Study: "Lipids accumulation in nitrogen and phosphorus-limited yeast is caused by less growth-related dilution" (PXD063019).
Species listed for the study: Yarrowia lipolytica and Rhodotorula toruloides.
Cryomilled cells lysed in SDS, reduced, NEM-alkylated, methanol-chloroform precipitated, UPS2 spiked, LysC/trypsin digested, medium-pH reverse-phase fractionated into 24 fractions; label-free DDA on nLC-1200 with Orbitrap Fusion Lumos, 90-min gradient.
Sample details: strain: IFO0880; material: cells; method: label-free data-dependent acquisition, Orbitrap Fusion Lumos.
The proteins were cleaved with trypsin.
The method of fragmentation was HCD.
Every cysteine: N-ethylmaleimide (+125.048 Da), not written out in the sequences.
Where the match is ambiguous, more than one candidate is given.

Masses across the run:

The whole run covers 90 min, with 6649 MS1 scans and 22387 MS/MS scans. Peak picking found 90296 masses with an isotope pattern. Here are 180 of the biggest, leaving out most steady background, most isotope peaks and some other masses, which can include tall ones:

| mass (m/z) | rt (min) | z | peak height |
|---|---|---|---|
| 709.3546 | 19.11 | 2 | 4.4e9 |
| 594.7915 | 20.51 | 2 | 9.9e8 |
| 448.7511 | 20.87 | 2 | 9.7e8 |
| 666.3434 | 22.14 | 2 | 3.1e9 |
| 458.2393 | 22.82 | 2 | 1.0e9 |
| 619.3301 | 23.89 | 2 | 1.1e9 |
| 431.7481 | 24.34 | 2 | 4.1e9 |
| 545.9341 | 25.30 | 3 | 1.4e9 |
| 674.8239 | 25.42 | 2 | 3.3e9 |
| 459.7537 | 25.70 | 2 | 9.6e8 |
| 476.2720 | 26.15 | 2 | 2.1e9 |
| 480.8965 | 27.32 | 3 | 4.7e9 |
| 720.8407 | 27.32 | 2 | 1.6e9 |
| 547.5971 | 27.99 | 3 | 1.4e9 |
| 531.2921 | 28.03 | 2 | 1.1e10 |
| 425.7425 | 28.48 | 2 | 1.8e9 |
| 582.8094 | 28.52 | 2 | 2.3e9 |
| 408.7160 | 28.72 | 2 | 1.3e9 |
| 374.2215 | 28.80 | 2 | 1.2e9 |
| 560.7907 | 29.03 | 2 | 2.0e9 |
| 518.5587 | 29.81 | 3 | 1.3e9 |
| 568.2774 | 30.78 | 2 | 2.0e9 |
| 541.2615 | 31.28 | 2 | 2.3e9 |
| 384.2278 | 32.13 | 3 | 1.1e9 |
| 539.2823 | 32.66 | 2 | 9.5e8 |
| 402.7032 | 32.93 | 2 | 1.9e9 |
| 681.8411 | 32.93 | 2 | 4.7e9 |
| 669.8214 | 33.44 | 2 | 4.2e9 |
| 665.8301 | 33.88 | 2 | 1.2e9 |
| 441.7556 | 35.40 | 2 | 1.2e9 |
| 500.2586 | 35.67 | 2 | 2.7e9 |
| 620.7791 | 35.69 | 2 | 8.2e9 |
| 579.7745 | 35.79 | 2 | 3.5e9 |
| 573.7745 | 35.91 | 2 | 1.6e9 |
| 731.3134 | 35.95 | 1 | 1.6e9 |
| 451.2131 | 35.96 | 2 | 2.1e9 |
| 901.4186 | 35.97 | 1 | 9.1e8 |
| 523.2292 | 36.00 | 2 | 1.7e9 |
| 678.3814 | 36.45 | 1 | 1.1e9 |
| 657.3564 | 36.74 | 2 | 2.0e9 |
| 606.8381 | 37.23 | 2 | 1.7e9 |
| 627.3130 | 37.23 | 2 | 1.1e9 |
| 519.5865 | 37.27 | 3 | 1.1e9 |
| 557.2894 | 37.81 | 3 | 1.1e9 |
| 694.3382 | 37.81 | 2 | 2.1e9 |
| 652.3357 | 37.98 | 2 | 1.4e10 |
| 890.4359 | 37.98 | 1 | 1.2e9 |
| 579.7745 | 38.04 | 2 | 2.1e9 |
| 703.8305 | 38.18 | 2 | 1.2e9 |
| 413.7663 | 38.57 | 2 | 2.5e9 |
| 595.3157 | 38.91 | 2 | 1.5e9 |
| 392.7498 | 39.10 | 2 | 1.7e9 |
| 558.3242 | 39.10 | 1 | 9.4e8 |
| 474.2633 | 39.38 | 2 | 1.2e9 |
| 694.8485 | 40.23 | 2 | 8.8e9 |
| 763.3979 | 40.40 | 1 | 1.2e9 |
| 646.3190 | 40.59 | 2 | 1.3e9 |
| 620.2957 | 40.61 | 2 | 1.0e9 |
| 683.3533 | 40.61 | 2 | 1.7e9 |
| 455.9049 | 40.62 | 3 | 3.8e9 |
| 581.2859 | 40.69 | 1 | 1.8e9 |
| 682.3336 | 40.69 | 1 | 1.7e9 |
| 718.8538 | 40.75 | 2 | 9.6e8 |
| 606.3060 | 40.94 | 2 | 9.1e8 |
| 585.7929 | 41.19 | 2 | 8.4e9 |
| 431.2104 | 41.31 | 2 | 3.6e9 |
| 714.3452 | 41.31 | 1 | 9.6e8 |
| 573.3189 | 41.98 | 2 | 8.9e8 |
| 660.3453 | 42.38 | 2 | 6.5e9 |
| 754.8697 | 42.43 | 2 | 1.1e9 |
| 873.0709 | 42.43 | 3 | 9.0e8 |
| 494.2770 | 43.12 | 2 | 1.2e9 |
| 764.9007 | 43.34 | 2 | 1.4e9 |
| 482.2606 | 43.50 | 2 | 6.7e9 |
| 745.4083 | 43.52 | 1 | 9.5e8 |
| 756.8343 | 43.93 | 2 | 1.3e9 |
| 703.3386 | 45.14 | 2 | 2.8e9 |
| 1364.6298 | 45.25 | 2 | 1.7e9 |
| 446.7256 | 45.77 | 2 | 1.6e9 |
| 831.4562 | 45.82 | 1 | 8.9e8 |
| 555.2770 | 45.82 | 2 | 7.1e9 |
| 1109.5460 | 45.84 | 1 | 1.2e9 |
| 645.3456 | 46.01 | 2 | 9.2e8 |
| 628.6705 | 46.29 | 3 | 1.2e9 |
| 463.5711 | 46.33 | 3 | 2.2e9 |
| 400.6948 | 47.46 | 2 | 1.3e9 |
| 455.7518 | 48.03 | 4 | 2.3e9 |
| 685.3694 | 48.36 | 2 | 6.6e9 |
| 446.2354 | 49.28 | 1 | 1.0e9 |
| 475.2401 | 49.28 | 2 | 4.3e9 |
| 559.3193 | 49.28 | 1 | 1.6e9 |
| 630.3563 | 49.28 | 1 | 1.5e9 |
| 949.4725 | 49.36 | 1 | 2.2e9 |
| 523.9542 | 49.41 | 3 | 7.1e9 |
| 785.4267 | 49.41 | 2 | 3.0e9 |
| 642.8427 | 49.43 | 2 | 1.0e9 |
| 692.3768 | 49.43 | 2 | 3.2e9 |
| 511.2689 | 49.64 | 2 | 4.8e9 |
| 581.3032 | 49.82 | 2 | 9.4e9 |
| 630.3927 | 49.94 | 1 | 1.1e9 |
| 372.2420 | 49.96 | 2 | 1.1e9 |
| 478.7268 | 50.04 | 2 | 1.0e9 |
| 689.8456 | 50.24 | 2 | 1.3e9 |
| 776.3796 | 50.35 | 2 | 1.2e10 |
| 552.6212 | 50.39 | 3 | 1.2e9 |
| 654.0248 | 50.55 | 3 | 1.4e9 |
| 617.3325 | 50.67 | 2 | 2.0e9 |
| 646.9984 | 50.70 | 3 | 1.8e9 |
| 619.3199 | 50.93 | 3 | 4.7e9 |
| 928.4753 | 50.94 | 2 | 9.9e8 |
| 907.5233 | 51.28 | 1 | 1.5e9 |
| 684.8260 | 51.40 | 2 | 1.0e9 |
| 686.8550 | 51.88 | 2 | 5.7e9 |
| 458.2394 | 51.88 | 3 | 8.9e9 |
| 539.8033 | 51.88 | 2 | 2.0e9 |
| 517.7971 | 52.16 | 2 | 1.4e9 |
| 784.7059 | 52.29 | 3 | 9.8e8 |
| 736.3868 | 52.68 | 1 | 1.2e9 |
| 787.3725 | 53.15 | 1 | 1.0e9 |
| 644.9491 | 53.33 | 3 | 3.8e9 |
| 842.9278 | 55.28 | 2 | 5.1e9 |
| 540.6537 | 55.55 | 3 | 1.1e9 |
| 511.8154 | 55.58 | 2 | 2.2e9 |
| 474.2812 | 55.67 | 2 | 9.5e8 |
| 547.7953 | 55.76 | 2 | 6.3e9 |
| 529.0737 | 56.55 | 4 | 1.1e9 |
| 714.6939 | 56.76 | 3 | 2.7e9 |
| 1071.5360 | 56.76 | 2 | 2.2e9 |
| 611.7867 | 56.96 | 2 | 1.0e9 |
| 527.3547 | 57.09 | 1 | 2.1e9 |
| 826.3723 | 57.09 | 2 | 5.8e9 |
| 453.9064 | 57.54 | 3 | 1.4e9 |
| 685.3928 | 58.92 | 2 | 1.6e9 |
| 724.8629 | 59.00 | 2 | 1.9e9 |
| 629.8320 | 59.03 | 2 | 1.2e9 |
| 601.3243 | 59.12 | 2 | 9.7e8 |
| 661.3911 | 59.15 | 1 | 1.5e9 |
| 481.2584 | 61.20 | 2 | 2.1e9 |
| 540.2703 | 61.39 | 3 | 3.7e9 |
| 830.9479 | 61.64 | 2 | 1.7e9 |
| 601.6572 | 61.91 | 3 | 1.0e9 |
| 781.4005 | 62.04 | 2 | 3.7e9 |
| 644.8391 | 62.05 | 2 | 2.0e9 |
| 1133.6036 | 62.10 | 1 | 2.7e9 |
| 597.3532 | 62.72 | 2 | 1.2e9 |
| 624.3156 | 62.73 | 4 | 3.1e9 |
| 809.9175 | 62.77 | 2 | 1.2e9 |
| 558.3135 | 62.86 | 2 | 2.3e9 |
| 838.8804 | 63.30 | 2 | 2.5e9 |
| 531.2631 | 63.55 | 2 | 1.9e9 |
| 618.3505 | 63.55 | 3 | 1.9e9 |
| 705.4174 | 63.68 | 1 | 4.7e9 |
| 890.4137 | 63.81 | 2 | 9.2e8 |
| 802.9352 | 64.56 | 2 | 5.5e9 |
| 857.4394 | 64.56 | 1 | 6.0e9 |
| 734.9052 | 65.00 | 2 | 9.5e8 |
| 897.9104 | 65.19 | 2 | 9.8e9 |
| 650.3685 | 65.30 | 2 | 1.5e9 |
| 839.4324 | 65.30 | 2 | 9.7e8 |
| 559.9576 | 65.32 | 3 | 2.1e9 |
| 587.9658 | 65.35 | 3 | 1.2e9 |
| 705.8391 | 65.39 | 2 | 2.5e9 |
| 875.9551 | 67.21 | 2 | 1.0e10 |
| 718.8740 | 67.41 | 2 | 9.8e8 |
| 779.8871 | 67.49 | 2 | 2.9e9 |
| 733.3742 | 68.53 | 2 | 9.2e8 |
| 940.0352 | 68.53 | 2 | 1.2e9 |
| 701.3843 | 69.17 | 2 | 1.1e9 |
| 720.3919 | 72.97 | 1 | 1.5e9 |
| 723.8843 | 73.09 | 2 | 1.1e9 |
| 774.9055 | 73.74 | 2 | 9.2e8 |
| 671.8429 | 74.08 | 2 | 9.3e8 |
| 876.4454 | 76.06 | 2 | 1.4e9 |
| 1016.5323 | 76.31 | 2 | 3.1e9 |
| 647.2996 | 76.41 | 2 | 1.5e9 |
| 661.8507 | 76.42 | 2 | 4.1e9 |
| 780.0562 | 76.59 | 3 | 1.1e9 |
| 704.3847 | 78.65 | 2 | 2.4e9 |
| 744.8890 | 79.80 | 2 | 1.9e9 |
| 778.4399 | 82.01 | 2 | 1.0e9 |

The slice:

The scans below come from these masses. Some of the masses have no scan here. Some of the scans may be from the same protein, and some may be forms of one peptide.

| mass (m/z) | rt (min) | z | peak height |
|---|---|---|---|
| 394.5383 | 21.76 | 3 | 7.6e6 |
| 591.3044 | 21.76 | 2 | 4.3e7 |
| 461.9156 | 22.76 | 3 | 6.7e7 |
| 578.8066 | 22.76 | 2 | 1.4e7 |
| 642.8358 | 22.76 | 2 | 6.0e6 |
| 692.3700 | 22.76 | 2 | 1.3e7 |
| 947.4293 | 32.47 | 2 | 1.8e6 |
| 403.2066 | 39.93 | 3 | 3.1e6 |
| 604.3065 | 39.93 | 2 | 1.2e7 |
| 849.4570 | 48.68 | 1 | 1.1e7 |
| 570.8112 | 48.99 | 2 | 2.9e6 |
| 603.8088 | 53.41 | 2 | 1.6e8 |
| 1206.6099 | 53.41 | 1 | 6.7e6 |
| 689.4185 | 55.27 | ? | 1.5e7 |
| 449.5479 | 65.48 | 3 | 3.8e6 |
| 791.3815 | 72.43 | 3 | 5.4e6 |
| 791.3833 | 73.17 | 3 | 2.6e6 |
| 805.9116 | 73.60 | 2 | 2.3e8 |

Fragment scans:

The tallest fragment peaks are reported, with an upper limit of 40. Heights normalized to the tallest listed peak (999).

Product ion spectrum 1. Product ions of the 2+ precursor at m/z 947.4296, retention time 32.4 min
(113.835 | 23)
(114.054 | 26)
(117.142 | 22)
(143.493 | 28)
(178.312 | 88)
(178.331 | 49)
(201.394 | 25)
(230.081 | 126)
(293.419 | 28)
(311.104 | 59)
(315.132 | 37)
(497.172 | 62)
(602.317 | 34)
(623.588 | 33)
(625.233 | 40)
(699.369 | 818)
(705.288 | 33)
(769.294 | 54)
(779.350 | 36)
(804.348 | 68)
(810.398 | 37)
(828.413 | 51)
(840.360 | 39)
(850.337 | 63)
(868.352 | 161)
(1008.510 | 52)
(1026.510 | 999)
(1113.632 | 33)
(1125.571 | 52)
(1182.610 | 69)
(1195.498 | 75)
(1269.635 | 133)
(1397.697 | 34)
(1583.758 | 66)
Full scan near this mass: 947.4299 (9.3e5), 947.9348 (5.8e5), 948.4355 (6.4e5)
Labelled peaks:
1026.510: y(9)
699.369: y(6)
868.352: b(8)
1269.635: y(12)
1195.498: b(11)
1182.610: y(11)
1583.758: y(15)
850.337: b(8)-18
497.172: b(4)
311.104: b(2)
769.294: b(7)
1008.510: y(9)-18
1125.571: y(10)
828.413: y(7)
625.233: b(5)
840.360: a(8)
810.398: y(7)-18
315.132: internal GEQ
1397.697: y(13)
602.317: y(5)
705.288: b(7)-64
Proposed sequence: YM(+15.99)GEQSGVPTEPPEQTK (high)

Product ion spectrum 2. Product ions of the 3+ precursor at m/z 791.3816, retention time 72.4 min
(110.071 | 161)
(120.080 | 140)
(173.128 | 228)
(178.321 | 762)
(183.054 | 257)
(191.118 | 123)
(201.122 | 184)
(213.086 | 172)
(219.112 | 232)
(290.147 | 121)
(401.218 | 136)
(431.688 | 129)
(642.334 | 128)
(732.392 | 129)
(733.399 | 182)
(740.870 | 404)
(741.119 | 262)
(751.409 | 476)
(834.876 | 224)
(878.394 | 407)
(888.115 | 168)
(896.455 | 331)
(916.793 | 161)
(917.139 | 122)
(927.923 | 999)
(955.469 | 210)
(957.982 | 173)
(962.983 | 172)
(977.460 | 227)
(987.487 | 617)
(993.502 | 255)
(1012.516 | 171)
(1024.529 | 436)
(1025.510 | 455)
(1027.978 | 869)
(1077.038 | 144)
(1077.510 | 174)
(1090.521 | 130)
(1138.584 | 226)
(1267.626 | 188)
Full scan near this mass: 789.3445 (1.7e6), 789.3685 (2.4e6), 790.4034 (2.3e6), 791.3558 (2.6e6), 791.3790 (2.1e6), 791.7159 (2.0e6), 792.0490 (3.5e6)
Labelled peaks:
927.923: y(15)(2+)
1027.978: y(17)(2+)
878.394: y(14)(2+)
219.112: b(2)
977.460: y(16)(2+)
834.876: y(13)(2+)
1077.510: y(18)(2+)
120.080: immonium F
401.218: b(4)-18
1090.521: b(19)-18(2+)
191.118: a(2)
Proposed sequence: FAVTVVSPQFDDGRWEYEAR (fairly high)

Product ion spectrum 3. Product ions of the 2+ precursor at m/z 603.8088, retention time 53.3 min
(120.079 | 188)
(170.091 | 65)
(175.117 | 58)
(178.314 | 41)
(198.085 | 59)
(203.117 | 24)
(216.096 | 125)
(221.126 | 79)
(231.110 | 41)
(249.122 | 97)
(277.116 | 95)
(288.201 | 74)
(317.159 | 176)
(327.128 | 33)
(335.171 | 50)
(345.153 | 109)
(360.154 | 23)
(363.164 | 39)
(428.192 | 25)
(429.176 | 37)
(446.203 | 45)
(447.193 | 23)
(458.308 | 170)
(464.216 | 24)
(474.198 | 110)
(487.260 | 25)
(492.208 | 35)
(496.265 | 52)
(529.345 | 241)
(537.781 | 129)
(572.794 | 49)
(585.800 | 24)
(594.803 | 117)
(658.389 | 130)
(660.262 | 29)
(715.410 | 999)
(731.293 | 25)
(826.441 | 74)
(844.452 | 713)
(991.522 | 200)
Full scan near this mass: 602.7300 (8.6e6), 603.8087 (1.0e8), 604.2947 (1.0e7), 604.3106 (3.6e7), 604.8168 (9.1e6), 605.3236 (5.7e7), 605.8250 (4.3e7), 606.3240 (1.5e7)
Labelled peaks:
715.410: y(7)
844.452: y(8)
529.345: y(5)
991.522: y(9)
120.079: immonium F
458.308: y(4)
658.389: y(6)
537.781: y(10)-18(2+)
216.096: b(3)
594.803: parent-18(2+)
474.198: b(5)-18
345.153: b(4)-18
249.122: internal TF
277.116: internal FE
221.126: internal TF-28
288.201: y(2)
826.441: y(8)-18
198.085: b(3)-18
175.117: y(1)
496.265: y(9)(2+)
335.171: a(4)
231.110: internal TF-18
363.164: b(4)
492.208: b(5)
660.262: b(7)-18
487.260: y(9)-18(2+)
731.293: b(8)-18
464.216: a(5)
Proposed sequence: GGTFEGEAGLLR (high)

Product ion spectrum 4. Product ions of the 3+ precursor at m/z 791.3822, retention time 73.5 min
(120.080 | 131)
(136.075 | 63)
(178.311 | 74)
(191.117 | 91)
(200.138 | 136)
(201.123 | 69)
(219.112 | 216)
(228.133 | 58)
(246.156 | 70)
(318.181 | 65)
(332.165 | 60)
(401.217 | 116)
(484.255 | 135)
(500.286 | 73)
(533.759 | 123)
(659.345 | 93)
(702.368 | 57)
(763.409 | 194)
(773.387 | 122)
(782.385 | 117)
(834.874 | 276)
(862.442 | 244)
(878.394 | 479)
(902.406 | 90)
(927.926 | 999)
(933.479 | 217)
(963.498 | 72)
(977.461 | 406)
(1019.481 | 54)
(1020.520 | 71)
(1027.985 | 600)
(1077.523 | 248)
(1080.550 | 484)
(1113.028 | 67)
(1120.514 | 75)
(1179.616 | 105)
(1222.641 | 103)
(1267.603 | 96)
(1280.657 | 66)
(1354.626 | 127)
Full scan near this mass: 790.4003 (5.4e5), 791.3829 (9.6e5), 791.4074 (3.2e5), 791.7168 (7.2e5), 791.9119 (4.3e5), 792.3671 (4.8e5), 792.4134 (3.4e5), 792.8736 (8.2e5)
The same precursor as scan 2. Recurring here: scan 2's b(2), y(13)(2+), y(14)(2+), y(15)(2+), y(16)(2+), y(17)(2+) and y(18)(2+).
Labelled peaks:
927.926: y(15)(2+)
1027.985: y(17)(2+)
878.394: y(14)(2+)
977.461: y(16)(2+)
834.874: y(13)(2+)
1077.523: y(18)(2+)
219.112: b(2)
120.080: immonium F
533.759: y(8)(2+)
401.217: b(4)-18
191.117: a(2)
500.286: b(5)-18
246.156: y(2)
201.123: internal VT
1113.028: y(19)(2+)
318.181: b(3)
136.075: immonium Y
1019.481: y(17)-17(2+)
Proposed sequence: FAVTVVSPQFDDGRWEYEAR (fairly high)

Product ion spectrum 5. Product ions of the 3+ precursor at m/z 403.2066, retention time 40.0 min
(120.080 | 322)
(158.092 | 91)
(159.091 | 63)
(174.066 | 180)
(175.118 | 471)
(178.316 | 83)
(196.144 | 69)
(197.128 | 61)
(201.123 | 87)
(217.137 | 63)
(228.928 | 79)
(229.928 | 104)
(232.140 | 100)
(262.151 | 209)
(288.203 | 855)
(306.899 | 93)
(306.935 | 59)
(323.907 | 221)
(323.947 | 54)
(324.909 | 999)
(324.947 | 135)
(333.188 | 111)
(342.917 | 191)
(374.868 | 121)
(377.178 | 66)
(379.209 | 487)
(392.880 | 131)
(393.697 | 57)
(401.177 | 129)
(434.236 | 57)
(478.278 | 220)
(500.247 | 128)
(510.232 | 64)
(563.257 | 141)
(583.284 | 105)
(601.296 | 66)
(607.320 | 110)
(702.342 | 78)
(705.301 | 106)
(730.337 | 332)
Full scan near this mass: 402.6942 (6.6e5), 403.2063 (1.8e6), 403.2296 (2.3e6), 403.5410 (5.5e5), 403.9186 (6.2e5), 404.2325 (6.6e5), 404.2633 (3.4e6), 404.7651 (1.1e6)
Labelled peaks:
379.209: y(3)
175.118: y(1)
730.337: b(6)
120.080: immonium F
478.278: y(4)
401.177: b(3)
500.247: b(4)
607.320: y(5)
583.284: b(5)-18
232.140: y(2)
158.092: y(1)-17
702.342: a(6)
601.296: b(5)
Proposed sequence: ERDVTEVFGR (high)

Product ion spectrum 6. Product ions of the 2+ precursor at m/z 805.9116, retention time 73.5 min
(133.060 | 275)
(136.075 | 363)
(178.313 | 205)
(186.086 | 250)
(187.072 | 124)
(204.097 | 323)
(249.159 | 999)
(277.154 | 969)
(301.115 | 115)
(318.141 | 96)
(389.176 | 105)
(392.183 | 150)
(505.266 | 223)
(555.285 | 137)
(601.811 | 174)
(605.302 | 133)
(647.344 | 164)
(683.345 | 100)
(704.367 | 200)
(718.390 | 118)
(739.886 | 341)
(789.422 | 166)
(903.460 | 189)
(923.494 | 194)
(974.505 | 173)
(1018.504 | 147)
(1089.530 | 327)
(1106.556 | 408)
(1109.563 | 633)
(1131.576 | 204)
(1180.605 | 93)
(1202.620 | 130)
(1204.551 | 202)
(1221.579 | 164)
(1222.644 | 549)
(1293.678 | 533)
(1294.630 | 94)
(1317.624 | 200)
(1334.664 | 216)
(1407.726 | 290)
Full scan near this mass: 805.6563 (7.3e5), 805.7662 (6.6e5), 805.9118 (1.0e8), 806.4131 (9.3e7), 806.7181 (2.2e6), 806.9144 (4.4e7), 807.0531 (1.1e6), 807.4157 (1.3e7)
Labelled peaks:
249.159: a(2)
277.154: b(2)
1109.563: b(10)
1222.644: b(11)
1293.678: b(12)
1106.556: y(11)
136.075: immonium Y
739.886: b(14)(2+)
1089.530: y(11)-17
204.097: y(2)
1407.726: b(13)
133.060: y(1)
186.086: y(2)-18
505.266: b(4)
1334.664: y(13)
1204.551: y(12)-17
704.367: b(13)(2+)
1317.624: y(13)-17
923.494: b(8)
647.344: b(12)(2+)
1221.579: y(12)
392.183: internal YLD
555.285: b(10)(2+)
605.302: internal PAHLGE
187.072: y(2)-17
301.115: y(3)-17
389.176: y(4)
318.141: y(3)
Proposed sequence: IYLDPAHLGEIANAN (high)

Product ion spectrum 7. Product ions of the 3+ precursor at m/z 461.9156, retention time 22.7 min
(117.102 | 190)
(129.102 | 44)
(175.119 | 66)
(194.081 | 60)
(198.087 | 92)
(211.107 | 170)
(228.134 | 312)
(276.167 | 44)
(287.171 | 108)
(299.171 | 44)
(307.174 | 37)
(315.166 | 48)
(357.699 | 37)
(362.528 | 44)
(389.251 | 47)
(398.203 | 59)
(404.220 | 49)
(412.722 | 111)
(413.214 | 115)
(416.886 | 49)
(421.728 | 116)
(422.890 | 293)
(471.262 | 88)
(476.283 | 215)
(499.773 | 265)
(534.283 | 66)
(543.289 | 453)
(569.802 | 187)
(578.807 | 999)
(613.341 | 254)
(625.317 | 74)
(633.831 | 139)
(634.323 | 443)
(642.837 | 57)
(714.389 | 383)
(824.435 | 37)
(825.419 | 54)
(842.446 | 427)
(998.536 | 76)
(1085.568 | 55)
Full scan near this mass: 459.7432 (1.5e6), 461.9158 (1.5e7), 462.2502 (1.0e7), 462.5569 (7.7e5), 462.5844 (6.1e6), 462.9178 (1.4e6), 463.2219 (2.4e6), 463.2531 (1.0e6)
Labelled peaks:
578.807: y(11)(2+)
543.289: y(10)(2+)
634.323: y(12)-17(2+)
842.446: y(7)
714.389: y(6)
228.134: b(2)
499.773: y(9)(2+)
613.341: y(5)
476.283: y(4)
569.802: y(11)-18(2+)
211.107: b(2)-17
633.831: y(12)-18(2+)
421.728: y(7)(2+)
413.214: y(7)-17(2+)
412.722: y(7)-18(2+)
471.262: y(8)(2+)
998.536: y(9)
175.119: y(1)
534.283: y(10)-18(2+)
642.837: y(12)(2+)
1085.568: y(10)
825.419: y(7)-17
315.166: internal ASGV
389.251: y(3)
276.167: y(2)
362.528: y(10)(3+)
299.171: b(3)
357.699: y(6)(2+)
824.435: y(7)-18
307.174: y(5)(2+)
Proposed sequence: VQASGVQTHSLTR (high)

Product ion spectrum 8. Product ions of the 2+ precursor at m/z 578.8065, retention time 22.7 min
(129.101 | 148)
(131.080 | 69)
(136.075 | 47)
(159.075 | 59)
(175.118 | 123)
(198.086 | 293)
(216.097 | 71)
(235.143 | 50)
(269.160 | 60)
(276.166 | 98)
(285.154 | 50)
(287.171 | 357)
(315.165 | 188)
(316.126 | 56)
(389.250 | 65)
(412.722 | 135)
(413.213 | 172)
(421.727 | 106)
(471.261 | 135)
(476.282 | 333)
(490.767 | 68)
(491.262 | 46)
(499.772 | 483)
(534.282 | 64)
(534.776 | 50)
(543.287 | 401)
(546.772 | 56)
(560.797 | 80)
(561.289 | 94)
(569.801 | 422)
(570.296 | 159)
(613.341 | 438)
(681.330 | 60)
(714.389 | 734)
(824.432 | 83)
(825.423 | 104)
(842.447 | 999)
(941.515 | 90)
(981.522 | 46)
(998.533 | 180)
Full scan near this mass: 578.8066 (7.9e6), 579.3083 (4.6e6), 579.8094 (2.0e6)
Against scan 7, the neutral mass is about 227.13 Da lighter. The two peak together, so the shorter may have broken off the longer in the ion source. Recurring here: scan 7's y(5), y(6), y(7), y(7)(2+), y(8)(2+), y(9), y(9)(2+) and y(10)(2+).
Labelled peaks:
842.447: y(7)
714.389: y(6)
499.772: y(9)(2+)
613.341: y(5)
569.801: parent-18(2+)
543.287: y(10)(2+)
287.171: a(4)
476.282: y(4)
198.086: b(3)-18
315.165: b(4)
998.533: y(9)
413.213: y(7)-17(2+)
570.296: parent-17(2+)
412.722: y(7)-18(2+)
471.261: y(8)(2+)
175.118: y(1)
421.727: y(7)(2+)
825.423: y(7)-17
276.166: y(2)
941.515: y(8)
824.432: y(7)-18
216.097: b(3)
131.080: a(2)
490.767: y(9)-18(2+)
389.250: y(3)
534.282: y(10)-18(2+)
681.330: b(7)
159.075: b(2)
285.154: internal GVQ
534.776: y(10)-17(2+)
491.262: y(9)-17(2+)
Proposed sequence: ASGVQTHSLTR (high)

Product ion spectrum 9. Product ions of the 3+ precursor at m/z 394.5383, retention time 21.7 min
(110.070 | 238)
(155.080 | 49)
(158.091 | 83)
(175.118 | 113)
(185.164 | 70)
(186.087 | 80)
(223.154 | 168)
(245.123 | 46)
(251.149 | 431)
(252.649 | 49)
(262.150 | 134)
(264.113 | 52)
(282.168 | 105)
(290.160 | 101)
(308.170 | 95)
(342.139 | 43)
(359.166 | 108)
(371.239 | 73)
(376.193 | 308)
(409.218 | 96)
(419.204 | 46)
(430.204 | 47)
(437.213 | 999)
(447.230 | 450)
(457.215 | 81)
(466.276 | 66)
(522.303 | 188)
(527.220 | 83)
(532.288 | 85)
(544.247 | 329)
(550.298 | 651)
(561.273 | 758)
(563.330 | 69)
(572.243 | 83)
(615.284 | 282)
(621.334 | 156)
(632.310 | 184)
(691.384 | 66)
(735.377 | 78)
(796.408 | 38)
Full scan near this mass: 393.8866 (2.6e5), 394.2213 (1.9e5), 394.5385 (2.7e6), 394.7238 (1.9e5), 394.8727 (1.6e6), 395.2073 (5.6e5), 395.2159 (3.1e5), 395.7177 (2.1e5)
Labelled peaks:
437.213: b(4)
561.273: y(5)
550.298: b(5)
447.230: y(4)
251.149: b(2)
544.247: y(5)-17
376.193: y(3)
615.284: y(6)-17
110.070: immonium H
522.303: a(5)
632.310: y(6)
223.154: a(2)
621.334: b(6)
262.150: y(2)
175.118: y(1)
359.166: y(3)-17
290.160: b(3)-18
409.218: a(4)
308.170: b(3)
532.288: b(5)-18
158.091: y(1)-17
186.087: internal AN
735.377: b(7)
430.204: y(4)-17
245.123: y(2)-17
419.204: b(4)-18
Proposed sequence: HLGEIANANSR (high)

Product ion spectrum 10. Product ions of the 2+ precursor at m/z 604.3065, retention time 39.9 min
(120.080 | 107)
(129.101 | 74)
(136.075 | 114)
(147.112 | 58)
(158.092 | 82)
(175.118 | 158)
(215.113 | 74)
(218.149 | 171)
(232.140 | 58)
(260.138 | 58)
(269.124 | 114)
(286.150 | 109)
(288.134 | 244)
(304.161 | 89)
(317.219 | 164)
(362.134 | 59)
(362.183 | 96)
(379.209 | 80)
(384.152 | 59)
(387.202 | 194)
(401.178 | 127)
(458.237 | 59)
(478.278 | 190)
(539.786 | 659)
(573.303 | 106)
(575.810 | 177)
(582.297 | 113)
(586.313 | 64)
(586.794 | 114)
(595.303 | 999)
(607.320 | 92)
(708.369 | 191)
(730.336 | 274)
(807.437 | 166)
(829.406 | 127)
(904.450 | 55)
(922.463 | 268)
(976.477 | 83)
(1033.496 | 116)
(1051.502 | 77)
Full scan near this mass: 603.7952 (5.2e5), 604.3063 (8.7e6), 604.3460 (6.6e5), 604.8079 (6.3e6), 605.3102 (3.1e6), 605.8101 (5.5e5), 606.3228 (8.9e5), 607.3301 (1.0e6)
The same neutral mass as scan 5, in a different charge state and at about the same time. The peaks in common include that scan's b(3), b(6), y(1), y(2), y(3), y(4) and y(5).
Labelled peaks:
595.303: parent-18(2+)
539.786: y(9)(2+)
730.336: b(6)
922.463: y(8)
708.369: y(6)
478.278: y(4)
807.437: y(7)
175.118: y(1)
401.178: b(3)
829.406: b(7)
1033.496: b(9)
269.124: b(2)-17
286.150: b(2)
120.080: immonium F
362.183: y(3)-17
607.320: y(5)
304.161: y(5)(2+)
976.477: b(8)
158.092: y(1)-17
379.209: y(3)
215.113: y(2)-17
384.152: b(3)-17
232.140: y(2)
904.450: y(8)-18
Proposed sequence: ERDVTEVFGR (high)

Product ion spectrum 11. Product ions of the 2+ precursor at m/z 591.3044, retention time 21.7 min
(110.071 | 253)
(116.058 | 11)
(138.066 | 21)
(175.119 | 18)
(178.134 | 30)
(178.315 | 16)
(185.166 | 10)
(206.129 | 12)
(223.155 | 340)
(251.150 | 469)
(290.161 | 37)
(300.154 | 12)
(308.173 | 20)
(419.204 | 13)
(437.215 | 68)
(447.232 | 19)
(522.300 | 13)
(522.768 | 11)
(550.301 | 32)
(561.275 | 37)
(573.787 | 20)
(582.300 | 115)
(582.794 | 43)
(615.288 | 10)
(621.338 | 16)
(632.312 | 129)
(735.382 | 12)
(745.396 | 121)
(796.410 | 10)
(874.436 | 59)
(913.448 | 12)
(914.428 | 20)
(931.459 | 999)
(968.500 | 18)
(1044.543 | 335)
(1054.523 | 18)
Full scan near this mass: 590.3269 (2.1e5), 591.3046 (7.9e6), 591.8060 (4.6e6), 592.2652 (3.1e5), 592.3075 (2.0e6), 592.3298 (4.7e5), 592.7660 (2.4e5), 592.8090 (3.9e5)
The same neutral mass as scan 9, in a different charge state and at about the same time. The peaks in common include scan 9's b(4), b(5), b(6), b(7), y(1), y(4), y(5) and y(6).
Labelled peaks:
931.459: y(9)
251.150: b(2)
223.155: a(2)
1044.543: y(10)
110.071: immonium H
632.312: y(6)
745.396: y(7)
582.300: parent-18(2+)
437.215: b(4)
874.436: y(8)
582.794: parent-17(2+)
290.161: b(3)-18
561.275: y(5)
550.301: b(5)
308.173: b(3)
914.428: y(9)-17
447.232: y(4)
175.119: y(1)
621.338: b(6)
419.204: b(4)-18
913.448: y(9)-18
735.382: b(7)
300.154: internal LGE
615.288: y(6)-17
Proposed sequence: HLGEIANANSR (high)

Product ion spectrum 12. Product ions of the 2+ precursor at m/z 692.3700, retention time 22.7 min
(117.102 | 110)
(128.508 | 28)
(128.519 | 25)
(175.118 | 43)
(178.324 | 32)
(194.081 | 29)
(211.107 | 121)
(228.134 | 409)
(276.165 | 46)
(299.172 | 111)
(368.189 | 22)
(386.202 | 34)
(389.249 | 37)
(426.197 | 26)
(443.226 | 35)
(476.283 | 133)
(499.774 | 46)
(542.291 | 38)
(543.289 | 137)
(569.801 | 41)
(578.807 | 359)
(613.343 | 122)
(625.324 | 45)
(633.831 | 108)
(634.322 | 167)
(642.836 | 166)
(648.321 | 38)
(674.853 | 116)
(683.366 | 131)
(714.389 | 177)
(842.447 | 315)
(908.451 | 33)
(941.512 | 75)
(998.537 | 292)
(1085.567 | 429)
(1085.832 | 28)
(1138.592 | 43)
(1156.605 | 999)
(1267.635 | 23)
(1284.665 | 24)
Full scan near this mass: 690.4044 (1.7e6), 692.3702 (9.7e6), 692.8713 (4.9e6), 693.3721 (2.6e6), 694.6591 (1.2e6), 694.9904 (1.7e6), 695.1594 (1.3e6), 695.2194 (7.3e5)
The same neutral mass as scan 7, at another charge and at about the same time. The peaks in common include scan 7's y(6), y(7), y(9), y(9)(2+), y(10), y(10)(2+), y(11)(2+) and y(12)(2+).
Labelled peaks:
1156.605: y(11)
1085.567: y(10)
228.134: b(2)
578.807: y(11)(2+)
842.447: y(7)
998.537: y(9)
714.389: y(6)
634.322: y(12)-17(2+)
642.836: y(12)(2+)
543.289: y(10)(2+)
476.283: y(4)
683.366: parent-18(2+)
613.343: y(5)
211.107: b(2)-17
299.172: b(3)
633.831: y(12)-18(2+)
941.512: y(8)
276.165: y(2)
499.774: y(9)(2+)
1138.592: y(11)-18
175.118: y(1)
569.801: y(11)-18(2+)
542.291: b(6)
389.249: y(3)
443.226: b(5)
386.202: b(4)
908.451: b(9)
426.197: b(5)-17
1284.665: y(12)
1267.635: y(12)-17
368.189: b(4)-18
Proposed sequence: VQASGVQTHSLTR (high)

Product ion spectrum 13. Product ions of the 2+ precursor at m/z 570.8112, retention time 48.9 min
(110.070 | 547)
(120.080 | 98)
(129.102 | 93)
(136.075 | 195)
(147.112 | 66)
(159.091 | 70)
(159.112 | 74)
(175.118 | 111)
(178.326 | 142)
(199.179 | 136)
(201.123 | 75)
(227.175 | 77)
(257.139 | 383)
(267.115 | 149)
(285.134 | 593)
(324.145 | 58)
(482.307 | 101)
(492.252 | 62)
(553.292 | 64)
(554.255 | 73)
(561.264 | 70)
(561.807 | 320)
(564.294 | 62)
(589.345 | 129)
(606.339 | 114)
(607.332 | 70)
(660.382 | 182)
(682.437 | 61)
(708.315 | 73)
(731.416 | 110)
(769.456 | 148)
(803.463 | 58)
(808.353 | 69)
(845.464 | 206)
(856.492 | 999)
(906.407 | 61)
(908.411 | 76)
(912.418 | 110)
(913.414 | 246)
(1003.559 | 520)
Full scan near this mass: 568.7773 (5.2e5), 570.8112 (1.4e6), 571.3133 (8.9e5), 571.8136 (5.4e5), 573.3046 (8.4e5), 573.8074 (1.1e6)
Labelled peaks:
856.492: y(8)
285.134: b(2)
110.070: immonium H
1003.559: y(9)
257.139: a(2)
561.807: parent-18(2+)
769.456: y(7)
482.307: y(4)
120.080: immonium F
201.123: internal SL
Proposed sequence: HFSSSLPRPL (high)

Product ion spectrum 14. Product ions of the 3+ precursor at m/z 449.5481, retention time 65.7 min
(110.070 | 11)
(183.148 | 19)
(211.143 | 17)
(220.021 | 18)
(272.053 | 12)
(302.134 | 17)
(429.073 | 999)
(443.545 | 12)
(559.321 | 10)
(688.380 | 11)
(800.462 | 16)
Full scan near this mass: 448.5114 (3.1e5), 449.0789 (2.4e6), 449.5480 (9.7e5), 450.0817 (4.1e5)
Labelled peaks:
443.545: parent-18(3+)
688.380: y(5)
110.070: immonium H
Proposed sequence: QFDMHDVWLR (low)

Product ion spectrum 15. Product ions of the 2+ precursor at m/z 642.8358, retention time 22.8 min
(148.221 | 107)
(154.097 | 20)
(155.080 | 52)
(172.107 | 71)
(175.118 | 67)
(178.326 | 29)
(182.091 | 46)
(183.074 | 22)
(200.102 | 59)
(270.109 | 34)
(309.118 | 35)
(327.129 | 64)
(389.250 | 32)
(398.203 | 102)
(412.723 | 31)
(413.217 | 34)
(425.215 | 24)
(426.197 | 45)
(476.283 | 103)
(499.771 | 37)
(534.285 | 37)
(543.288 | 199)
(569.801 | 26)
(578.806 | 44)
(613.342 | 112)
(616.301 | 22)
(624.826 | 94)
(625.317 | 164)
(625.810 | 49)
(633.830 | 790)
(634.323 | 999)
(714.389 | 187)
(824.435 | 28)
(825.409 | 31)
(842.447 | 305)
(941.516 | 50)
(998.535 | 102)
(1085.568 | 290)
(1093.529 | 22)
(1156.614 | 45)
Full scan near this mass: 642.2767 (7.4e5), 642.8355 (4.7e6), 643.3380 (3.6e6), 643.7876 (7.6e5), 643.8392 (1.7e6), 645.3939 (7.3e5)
Against scan 7, the neutral mass is about 99.07 Da lighter. The two peak together, so the shorter may have broken off the longer in the ion source. Shared peaks include scan 7's y(5), y(6), y(7), y(9), y(9)(2+), y(10), y(10)(2+) and y(11)(2+). Moved by the same mass: scan 7's b(3) to 200.102 (b(2) here).
Labelled peaks:
634.323: parent-17(2+)
633.830: parent-18(2+)
842.447: y(7)
1085.568: y(10)
543.288: y(10)(2+)
714.389: y(6)
613.342: y(5)
476.283: y(4)
998.535: y(9)
172.107: a(2)
175.118: y(1)
327.129: b(4)-17
200.102: b(2)
941.516: y(8)
182.091: b(2)-18
426.197: b(5)-17
1156.614: y(11)
578.806: y(11)(2+)
534.285: y(10)-18(2+)
499.771: y(9)(2+)
413.217: y(7)-17(2+)
270.109: b(3)-17
389.250: y(3)
412.723: y(7)-18(2+)
824.435: y(7)-18
569.801: y(11)-18(2+)
425.215: b(5)-18
183.074: b(2)-17
1093.529: b(11)-17
Proposed sequence: QASGVQTHSLTR (high)

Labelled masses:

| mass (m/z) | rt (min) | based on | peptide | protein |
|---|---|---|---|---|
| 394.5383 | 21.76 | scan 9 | HLGEIANANSR | 60S ribosomal protein l19 (A0A511K6X1) |
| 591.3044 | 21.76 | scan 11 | HLGEIANANSR | 60S ribosomal protein l19 (A0A511K6X1) |
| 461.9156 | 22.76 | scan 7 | VQASGVQTHSLTR | 60s ribosomal protein l31 (A0A2T0A6E2) |
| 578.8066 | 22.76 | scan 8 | ASGVQTHSLTR | 60s ribosomal protein l31 (A0A2T0A6E2) |
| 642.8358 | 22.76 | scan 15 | QASGVQTHSLTR | 60s ribosomal protein l31 (A0A2T0A6E2) |
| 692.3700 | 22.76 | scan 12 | VQASGVQTHSLTR | 60s ribosomal protein l31 (A0A2T0A6E2) |
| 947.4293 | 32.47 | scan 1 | YM(+15.99)GEQSGVPTEPPEQTK | Phosphomevalonate kinase (A0A0K3C7I9) |
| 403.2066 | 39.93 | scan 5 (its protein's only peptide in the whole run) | ERDVTEVFGR | a variant or close relative of TBC domain protein, Rab GTPase activator (A0A511KQ98) (rests on one peptide) |
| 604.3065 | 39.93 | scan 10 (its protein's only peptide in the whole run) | ERDVTEVFGR | a variant or close relative of TBC domain protein, Rab GTPase activator (A0A511KQ98) (rests on one peptide) |
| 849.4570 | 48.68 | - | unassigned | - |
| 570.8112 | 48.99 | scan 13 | HFSSSLPRPL | Putative flavin dependent monooxygenase (A0A0K3CE21) |
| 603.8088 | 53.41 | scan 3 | GGTFEGEAGLLR | Phosphomevalonate kinase (A0A0K3C7I9) |
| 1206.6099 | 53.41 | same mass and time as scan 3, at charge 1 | GGTFEGEAGLLR | Phosphomevalonate kinase (A0A0K3C7I9) |
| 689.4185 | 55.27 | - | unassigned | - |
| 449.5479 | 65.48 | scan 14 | QFDMHDVWLR (uncertain) | Putative flavin dependent monooxygenase (A0A0K3CE21), if the peptide is right |
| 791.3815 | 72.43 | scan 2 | FAVTVVSPQFDDGRWEYEAR | Phosphomevalonate kinase (A0A0K3C7I9) |
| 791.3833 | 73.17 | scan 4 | FAVTVVSPQFDDGRWEYEAR | Phosphomevalonate kinase (A0A0K3C7I9) |
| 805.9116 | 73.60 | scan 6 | IYLDPAHLGEIANAN | 60S ribosomal protein l19 (A0A511K6X1) |

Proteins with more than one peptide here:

- Scans 1, 2, 3 and 4: 3 peptides of Phosphomevalonate kinase (FGENESH: predicted gene_1.296, A0A0K3C7I9). These scans cover residues 52-71, 387-403 and 471-482 of its 501 residues.
- Scans 6, 9 and 11: 2 peptides of 60S ribosomal protein l19 (Rt10032_c01g0106, A0A511K6X1). These scans cover residues 22-38 of its 202 residues.
- Scans 7, 8, 12 and 15: 3 peptides of 60s ribosomal protein l31 (AAT19DRAFT_15142, A0A2T0A6E2). These scans cover residues 45-57 of its 105 residues.